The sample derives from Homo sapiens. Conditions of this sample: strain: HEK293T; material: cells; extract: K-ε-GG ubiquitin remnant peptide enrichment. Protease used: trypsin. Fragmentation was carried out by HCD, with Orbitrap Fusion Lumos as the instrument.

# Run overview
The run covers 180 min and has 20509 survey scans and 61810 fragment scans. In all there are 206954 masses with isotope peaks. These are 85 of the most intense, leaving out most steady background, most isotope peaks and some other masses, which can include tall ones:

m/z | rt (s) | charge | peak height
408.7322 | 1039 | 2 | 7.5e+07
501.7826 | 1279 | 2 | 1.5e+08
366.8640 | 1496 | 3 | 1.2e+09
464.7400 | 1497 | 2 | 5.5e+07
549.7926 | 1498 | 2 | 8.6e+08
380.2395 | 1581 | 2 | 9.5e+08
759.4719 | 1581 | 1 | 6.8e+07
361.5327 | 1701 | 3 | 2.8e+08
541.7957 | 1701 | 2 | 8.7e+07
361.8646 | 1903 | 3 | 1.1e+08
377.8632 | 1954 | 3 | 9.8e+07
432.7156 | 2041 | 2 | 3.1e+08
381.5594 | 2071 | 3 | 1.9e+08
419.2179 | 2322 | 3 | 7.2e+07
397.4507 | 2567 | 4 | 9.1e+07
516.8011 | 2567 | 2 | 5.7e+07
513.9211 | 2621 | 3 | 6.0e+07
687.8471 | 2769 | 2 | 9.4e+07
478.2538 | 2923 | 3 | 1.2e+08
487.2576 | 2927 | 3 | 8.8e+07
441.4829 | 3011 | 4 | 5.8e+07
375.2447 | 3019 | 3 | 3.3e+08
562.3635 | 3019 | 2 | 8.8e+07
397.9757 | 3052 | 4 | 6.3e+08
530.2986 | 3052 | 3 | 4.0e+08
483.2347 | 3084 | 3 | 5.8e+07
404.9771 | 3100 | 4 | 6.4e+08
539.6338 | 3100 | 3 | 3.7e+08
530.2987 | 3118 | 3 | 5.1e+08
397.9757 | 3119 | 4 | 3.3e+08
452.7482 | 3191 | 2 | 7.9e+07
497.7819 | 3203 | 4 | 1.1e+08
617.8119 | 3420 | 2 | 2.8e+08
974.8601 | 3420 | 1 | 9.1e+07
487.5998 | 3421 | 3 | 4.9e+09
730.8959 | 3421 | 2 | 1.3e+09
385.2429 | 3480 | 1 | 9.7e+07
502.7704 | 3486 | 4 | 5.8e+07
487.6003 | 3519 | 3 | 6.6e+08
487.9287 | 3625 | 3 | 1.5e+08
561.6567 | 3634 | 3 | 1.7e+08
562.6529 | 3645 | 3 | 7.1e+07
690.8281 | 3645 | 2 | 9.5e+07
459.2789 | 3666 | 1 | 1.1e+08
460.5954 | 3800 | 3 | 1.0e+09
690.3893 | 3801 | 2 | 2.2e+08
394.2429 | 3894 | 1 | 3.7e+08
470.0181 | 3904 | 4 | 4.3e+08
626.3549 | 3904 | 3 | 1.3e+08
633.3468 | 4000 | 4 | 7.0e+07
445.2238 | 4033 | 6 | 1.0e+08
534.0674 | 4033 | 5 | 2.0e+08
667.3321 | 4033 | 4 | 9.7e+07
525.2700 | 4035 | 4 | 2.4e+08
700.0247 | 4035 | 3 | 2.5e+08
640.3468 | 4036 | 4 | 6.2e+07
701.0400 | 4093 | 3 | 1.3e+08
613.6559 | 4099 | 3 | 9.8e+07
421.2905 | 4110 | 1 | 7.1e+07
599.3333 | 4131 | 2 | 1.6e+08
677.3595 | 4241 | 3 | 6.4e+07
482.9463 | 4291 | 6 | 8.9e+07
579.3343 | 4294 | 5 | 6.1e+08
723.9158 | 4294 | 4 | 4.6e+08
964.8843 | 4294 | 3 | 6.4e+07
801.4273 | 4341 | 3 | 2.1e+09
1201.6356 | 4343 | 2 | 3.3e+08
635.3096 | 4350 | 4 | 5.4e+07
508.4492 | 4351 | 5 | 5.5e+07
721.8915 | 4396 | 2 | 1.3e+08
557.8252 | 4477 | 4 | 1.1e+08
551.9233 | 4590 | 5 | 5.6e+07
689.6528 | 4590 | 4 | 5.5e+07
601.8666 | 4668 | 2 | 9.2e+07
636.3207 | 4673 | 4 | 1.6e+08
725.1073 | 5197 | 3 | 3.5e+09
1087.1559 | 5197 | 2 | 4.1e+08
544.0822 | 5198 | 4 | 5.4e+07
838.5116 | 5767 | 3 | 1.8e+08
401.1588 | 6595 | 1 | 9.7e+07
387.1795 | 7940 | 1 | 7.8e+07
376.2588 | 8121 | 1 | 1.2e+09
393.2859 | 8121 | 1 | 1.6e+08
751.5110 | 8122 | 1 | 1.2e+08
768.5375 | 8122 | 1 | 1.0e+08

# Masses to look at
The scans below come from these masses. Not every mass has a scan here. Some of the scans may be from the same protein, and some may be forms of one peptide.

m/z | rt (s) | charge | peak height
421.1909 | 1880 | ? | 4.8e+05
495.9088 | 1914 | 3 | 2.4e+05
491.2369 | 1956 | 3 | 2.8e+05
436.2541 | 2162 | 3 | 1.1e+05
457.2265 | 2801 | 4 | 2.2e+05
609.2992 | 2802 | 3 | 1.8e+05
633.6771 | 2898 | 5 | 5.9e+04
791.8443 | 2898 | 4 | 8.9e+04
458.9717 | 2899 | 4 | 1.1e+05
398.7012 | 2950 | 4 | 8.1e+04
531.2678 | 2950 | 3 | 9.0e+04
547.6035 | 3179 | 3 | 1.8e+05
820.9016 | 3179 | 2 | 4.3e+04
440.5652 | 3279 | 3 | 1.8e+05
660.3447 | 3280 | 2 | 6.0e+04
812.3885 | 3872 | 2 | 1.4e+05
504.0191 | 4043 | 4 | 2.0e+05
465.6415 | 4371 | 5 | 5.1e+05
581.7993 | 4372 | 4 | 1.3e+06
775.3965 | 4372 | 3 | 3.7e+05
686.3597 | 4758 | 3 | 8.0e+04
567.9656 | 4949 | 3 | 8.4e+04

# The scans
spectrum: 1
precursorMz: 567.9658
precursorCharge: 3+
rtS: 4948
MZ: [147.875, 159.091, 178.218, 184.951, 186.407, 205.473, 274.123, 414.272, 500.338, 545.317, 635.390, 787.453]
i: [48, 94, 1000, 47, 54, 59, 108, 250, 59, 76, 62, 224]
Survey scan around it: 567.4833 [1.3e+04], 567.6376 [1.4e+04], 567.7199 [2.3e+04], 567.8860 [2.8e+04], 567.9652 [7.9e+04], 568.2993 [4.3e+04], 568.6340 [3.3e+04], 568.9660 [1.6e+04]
Ions assigned: 159.091 imm W, 274.123 b2, 414.272 y4, 545.317 y5, 787.453 y6
Best candidate: LC(+57.02)VDQWLK(+114.04)MPGLK
P(correct): 90%
Also possible: none in contention

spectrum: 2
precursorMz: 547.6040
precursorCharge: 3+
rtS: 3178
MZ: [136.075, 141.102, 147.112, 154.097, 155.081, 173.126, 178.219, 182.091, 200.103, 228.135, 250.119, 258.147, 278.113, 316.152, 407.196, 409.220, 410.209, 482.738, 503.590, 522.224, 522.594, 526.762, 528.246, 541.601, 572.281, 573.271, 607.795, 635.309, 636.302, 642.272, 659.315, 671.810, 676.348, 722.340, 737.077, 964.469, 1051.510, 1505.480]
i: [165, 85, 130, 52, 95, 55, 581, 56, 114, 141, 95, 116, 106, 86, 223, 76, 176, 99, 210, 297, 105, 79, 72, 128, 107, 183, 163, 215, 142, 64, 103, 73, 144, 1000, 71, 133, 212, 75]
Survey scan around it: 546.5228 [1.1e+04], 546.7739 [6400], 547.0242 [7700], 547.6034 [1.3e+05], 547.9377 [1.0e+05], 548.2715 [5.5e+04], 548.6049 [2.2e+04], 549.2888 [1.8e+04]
Ions assigned: 136.075 imm Y, 147.112 y1, 182.091 b2-H2O, 200.103 b2, 228.135 IN internal, 250.119 NY-CO internal, 258.147 y2-H2O, 278.113 NY internal, 316.152 SLD internal, 407.196 y3, 409.220 b4-H2O, 410.209 b4-NH3, 482.738 y7++, 522.224 y4, 541.601 precursor-H2O+++, 572.281 b5-H2O, 573.271 b5-NH3, 607.795 y9++, 635.309 y5, 659.315 b6-H2O, 722.340 y6, 964.469 y7, 1051.510 y8
Best candidate: QAINYSK(+114.04)SLDMEK
P(correct): 99%
Also possible: none in contention

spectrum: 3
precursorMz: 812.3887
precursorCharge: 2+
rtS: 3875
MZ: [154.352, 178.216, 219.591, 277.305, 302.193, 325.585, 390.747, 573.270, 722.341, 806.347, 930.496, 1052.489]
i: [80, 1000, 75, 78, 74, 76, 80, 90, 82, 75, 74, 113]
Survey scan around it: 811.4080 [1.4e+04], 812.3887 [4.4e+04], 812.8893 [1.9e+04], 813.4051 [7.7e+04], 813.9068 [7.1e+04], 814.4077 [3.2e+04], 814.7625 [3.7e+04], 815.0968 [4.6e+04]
Ions assigned: 573.270 b5, 722.341 y6
Best candidate: (-17.03)-QAINYSK(+114.04)SLDMEK
P(correct): 55%
Also possible: none in contention

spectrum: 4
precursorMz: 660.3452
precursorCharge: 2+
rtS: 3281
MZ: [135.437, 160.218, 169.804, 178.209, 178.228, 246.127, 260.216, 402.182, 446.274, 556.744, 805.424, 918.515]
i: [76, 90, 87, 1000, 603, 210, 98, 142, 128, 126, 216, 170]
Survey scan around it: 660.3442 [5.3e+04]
Ions assigned: 246.127 a2, 402.182 b3, 446.274 y3, 805.424 y6, 918.515 y7
Best candidate: C(+57.02)LQIMLDK(+114.04)GK
P(correct): 80%
Also possible: C(+57.02)LQIMLDKGK(+114.04), probability 10%

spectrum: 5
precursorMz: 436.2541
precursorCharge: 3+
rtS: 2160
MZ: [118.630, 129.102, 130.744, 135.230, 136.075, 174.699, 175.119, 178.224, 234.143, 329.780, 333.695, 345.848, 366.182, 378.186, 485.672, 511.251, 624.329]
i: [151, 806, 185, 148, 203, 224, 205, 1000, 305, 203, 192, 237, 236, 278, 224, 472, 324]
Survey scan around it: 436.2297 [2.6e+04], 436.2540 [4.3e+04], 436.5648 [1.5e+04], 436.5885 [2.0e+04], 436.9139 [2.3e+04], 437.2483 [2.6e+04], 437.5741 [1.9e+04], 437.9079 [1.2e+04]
Ions assigned: 129.102 y1-H2O, 136.075 imm Y, 234.143 y2, 333.695 b5-NH3++, 511.251 y4, 624.329 y5
Best candidate: KLK(+114.04)QAINYSK
P(correct): 60%
Also possible: K(+114.04)LKQAINYSK, probability 30%

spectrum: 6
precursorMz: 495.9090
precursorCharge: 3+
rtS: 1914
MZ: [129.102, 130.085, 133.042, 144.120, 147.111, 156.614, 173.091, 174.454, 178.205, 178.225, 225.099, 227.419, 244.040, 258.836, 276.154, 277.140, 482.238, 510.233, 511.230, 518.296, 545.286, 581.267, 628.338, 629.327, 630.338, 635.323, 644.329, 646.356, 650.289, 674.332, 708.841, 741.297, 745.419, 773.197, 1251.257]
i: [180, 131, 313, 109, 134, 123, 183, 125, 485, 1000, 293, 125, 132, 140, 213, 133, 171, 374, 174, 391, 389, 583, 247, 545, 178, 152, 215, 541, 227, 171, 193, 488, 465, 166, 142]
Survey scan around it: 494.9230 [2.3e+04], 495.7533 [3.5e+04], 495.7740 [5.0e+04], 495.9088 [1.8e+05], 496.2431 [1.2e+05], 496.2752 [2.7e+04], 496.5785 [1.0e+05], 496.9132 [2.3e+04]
Ions assigned: 129.102 y1-H2O, 130.085 y1-NH3, 133.042 imm C(cam), 147.111 y1, 225.099 b2, 276.154 y2, 482.238 a5, 510.233 b5, 518.296 y3, 581.267 b6, 628.338 y4-H2O, 629.327 y4-NH3, 646.356 y4, 741.297 b7, 745.419 y5
Best candidate: SHEGVAC(+57.02)VQK(+114.04)EK
P(correct): 99%
Also possible: none in contention

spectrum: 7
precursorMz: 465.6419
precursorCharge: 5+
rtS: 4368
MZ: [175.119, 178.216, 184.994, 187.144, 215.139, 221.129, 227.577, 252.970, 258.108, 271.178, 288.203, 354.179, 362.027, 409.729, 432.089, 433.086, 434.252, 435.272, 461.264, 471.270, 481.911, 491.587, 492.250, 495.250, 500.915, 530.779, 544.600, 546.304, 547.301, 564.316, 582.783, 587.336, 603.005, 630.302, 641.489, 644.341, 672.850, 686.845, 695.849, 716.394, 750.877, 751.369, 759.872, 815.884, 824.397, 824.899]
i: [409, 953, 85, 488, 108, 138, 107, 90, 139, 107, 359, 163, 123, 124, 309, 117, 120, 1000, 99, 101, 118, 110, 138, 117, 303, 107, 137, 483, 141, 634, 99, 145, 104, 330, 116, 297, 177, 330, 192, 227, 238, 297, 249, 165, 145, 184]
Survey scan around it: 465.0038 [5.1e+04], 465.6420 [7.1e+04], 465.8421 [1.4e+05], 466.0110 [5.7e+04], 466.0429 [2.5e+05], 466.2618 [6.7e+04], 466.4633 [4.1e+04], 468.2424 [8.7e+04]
Ions assigned: 175.119 y1, 258.108 QE internal, 271.178 y2-NH3, 288.203 y2, 354.179 b2-H2O, 435.272 y3, 546.304 y4-H2O, 564.316 y4, 630.302 b10-H2O++, 686.845 b11-H2O++, 695.849 b11++, 750.877 b12-H2O++, 751.369 b12-NH3++, 759.872 b12++, 815.884 b13-NH3++, 824.397 b13++, 824.899 b13++ iso1
Best candidate: EK(+114.04)IDFQHAHGLQELEFIR
P(correct): 90%
Also possible: none in contention

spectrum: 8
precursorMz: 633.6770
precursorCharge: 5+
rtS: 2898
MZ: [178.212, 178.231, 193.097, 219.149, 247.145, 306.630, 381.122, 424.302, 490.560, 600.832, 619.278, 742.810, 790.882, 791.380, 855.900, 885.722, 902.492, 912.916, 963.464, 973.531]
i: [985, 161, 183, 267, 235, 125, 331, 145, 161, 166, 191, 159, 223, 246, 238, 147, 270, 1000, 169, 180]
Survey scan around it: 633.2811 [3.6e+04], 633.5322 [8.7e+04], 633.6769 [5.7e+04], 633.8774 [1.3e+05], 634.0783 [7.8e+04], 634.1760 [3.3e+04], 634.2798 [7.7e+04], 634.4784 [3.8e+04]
Ions assigned: 193.097 a2, 381.122 b3, 790.882 y13++, 791.380 y13++ iso1, 912.916 y15++
Best candidate: GYC(+57.02)PDC(+57.02)NQVFVDETSTQNHK(+114.04)QNSGHK
P(correct): 55%
Also possible: GYC(+57.02)PDC(+57.02)NQVFVDETSTQNHKQNSGHK(+114.04), probability 5%

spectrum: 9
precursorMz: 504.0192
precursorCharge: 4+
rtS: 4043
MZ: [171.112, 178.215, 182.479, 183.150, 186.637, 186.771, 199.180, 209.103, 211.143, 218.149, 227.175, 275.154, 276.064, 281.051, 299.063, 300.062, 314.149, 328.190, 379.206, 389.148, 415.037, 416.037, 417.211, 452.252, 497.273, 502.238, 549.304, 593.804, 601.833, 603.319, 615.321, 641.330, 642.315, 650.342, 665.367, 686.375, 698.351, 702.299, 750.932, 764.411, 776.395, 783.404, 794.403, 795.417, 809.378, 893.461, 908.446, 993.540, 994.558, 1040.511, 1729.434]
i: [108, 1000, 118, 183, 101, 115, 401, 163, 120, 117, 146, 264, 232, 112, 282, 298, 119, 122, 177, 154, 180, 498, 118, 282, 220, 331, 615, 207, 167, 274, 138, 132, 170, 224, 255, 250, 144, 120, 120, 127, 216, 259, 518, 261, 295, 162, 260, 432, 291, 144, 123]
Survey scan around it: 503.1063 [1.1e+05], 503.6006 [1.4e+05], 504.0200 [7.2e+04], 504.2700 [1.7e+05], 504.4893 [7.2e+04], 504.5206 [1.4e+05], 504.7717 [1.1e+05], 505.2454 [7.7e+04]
Ions assigned: 171.112 b2, 218.149 y2, 275.154 y5++, 379.206 GIAH internal, 452.252 y4, 497.273 y9++, 549.304 y5, 642.315 b5, 650.342 b12-H2O++, 686.375 y13++, 783.404 y7, 993.540 y9
Best candidate: LGDNK(+114.04)GIAHPISFPSFAK
P(correct): 90%
Also possible: none in contention

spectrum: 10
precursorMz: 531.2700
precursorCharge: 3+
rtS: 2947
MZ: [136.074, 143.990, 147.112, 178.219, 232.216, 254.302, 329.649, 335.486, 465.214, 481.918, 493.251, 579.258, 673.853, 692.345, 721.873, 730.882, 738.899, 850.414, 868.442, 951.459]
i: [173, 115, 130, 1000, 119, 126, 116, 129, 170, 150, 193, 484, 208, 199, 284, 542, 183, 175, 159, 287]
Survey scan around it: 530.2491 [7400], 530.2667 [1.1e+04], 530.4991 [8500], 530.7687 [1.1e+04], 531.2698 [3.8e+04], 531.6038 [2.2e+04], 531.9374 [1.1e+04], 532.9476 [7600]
Ions assigned: 147.112 y1, 465.214 y4, 579.258 y5, 692.345 y6, 721.873 y13-H2O++, 730.882 y13++, 850.414 y8, 951.459 y9
Best candidate: MPGLK(+114.04)TGTINC(+57.02)GTK
P(correct): 99%
Also possible: none in contention

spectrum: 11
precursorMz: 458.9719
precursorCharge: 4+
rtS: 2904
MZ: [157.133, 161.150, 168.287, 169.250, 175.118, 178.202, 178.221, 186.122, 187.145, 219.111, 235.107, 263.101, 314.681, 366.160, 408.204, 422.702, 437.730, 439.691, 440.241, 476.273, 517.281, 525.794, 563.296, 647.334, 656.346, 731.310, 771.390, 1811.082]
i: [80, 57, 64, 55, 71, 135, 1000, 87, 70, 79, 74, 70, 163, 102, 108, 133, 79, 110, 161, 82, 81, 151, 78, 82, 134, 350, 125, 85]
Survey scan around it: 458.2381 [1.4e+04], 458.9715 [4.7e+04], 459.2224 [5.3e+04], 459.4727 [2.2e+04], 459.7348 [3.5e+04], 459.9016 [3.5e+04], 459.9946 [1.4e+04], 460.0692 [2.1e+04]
Ions assigned: 175.118 y1, 366.160 y6++, 422.702 y7++, 440.241 y4, 656.346 b5, 731.310 y6, 771.390 b6
Best candidate: RK(+114.04)DAADFAIC(+57.02)MHAGR
P(correct): 90%
Also possible: none in contention

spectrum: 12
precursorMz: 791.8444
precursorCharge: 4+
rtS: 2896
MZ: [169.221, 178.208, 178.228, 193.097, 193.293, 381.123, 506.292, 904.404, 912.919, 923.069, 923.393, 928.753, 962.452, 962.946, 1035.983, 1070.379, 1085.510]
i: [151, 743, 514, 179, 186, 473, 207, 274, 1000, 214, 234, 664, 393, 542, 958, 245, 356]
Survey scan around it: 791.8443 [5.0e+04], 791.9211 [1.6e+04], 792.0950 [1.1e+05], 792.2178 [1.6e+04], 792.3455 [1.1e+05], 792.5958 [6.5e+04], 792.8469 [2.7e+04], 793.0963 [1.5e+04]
Ions assigned: 193.097 a2, 381.123 b3, 904.404 y15-NH3++, 912.919 y15++, 928.753 y23+++, 962.452 y16++, 962.946 y16++ iso1, 1035.983 y17++, 1085.510 y18++
Best candidate: GYC(+57.02)PDC(+57.02)NQVFVDETSTQNHK(+114.04)QNSGHK
P(correct): 55%
Also possible: GYC(+57.02)PDC(+57.02)NQVFVDETSTQNHKQNSGHK(+114.04), probability 5%

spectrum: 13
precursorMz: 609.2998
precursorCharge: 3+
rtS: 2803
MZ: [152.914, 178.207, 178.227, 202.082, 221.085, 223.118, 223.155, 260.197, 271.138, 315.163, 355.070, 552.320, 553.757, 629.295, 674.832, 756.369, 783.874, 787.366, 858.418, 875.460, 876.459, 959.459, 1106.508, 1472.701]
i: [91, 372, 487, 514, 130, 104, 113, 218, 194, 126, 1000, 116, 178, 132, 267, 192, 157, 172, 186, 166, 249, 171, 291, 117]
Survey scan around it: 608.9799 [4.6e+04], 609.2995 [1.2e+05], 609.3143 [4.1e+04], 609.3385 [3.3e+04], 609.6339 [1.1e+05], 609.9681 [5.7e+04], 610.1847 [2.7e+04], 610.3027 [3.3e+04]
Ions assigned: 202.082 b2, 315.163 b3, 553.757 y10++, 629.295 y5, 674.832 y11++, 756.369 y12++, 787.366 y7, 858.418 y8, 959.459 y9, 1106.508 y10
Best candidate: SNLYK(+114.04)FTASASHTER
P(correct): 99%
Also possible: none in contention

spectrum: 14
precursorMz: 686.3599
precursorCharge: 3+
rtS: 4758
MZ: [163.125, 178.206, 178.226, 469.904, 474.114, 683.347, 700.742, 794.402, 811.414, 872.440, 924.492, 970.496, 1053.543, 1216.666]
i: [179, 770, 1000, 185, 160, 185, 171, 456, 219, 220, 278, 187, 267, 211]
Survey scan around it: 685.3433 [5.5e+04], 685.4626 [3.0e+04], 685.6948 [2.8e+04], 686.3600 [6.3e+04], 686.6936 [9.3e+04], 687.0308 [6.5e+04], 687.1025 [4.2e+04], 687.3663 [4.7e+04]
Ions assigned: 683.347 y5, 794.402 b6, 811.414 y6, 924.492 y7, 1053.543 y8
Best candidate: SK(+114.04)SIYTPLELQYIEMK
P(correct): 90%
Also possible: none in contention

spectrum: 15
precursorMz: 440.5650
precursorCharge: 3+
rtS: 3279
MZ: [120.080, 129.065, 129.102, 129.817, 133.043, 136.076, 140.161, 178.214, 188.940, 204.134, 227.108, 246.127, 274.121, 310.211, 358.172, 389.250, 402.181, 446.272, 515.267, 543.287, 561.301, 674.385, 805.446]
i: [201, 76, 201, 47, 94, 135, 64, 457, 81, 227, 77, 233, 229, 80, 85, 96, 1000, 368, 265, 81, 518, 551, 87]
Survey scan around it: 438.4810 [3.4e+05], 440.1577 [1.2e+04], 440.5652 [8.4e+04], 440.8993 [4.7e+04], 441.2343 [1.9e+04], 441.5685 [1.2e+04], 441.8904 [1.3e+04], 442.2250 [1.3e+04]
Ions assigned: 129.102 y1-H2O, 133.043 a1, 204.134 y2, 246.127 a2, 274.121 b2, 358.172 DK(+114.04) internal, 402.181 b3, 446.272 y3, 515.267 b4, 543.287 y4-H2O, 561.301 y4, 674.385 y5
Best candidate: C(+57.02)LQIMLDK(+114.04)GK
P(correct): 99%
Also possible: none in contention

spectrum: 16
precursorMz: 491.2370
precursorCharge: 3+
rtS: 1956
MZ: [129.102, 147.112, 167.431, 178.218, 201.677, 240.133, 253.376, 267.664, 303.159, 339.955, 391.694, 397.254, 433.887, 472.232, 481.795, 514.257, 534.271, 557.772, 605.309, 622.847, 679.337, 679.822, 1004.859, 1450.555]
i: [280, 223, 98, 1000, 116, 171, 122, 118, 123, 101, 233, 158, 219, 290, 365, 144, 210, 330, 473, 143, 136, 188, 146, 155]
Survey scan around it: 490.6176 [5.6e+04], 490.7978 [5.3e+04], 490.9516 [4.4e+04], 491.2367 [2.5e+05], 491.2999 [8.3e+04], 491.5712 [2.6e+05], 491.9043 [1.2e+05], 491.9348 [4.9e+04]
Ions assigned: 129.102 y1-H2O, 147.112 y1, 303.159 y5++, 514.257 y9++, 534.271 y4, 557.772 y10++, 605.309 y5
Best candidate: DK(+114.04)SHEGVAC(+57.02)VQK
P(correct): 90%
Also possible: none in contention

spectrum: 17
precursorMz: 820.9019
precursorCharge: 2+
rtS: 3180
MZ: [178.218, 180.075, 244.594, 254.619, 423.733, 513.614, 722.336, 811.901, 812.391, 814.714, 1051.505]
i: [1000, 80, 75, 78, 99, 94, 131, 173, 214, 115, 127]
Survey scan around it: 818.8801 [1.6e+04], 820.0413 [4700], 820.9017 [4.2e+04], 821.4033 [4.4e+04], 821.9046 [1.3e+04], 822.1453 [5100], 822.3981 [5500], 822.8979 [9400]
Ions assigned: 722.336 y6, 811.901 precursor-H2O++, 812.391 precursor-NH3++, 1051.505 y8
Best candidate: QAINYSK(+114.04)SLDMEK
P(correct): 60%
Also possible: none in contention

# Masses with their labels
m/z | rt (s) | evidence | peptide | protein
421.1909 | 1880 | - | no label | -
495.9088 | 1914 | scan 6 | SHEGVAC(+57.02)VQK(+114.04)EK | ZNF451
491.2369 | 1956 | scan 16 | DK(+114.04)SHEGVAC(+57.02)VQK | ZNF451
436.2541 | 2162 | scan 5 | KLK(+114.04)QAINYSK (site uncertain) | ZNF451
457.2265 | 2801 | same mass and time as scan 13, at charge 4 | SNLYK(+114.04)FTASASHTER | ZNF451
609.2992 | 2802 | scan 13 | SNLYK(+114.04)FTASASHTER | ZNF451
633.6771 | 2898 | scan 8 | GYC(+57.02)PDC(+57.02)NQVFVDETSTQNHK(+114.04)QNSGHK (uncertain) | ZNF451, if the peptide is right
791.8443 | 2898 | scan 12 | GYC(+57.02)PDC(+57.02)NQVFVDETSTQNHK(+114.04)QNSGHK (uncertain) | ZNF451, if the peptide is right
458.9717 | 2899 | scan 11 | RK(+114.04)DAADFAIC(+57.02)MHAGR | ZNF451
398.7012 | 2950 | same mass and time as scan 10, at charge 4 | MPGLK(+114.04)TGTINC(+57.02)GTK | ZNF451
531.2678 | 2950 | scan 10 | MPGLK(+114.04)TGTINC(+57.02)GTK | ZNF451
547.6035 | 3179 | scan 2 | QAINYSK(+114.04)SLDMEK | ZNF451
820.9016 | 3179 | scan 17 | QAINYSK(+114.04)SLDMEK (uncertain) | ZNF451, if the peptide is right
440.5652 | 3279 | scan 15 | C(+57.02)LQIMLDK(+114.04)GK | ZNF451
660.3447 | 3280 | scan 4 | C(+57.02)LQIMLDK(+114.04)GK (site uncertain) | ZNF451
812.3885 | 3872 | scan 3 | (-17.03)-QAINYSK(+114.04)SLDMEK (uncertain) | ZNF451, if the peptide is right
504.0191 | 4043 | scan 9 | LGDNK(+114.04)GIAHPISFPSFAK | ZNF451
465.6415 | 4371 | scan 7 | EK(+114.04)IDFQHAHGLQELEFIR | ZNF451
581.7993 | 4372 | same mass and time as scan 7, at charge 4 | EK(+114.04)IDFQHAHGLQELEFIR | ZNF451
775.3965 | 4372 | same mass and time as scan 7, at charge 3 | EK(+114.04)IDFQHAHGLQELEFIR | ZNF451
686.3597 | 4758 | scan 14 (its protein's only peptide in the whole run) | SK(+114.04)SIYTPLELQYIEMK | MSH3 (rests on one peptide)
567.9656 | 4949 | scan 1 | LC(+57.02)VDQWLK(+114.04)MPGLK | ZNF451

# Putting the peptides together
- Scans 1, 2, 4, 5, 6, 7, 9, 10, 11, 13, 15 and 16: 11 peptides of E3 SUMO-protein ligase ZNF451 (ZNF451, Q9Y4E5). These scans cover residues 105-122, 132-153, 284-301, 453-466, 741-750, 828-858 and 950-964 of its 1061 residues. Scans 3, 8, 12 and 17 may belong here too.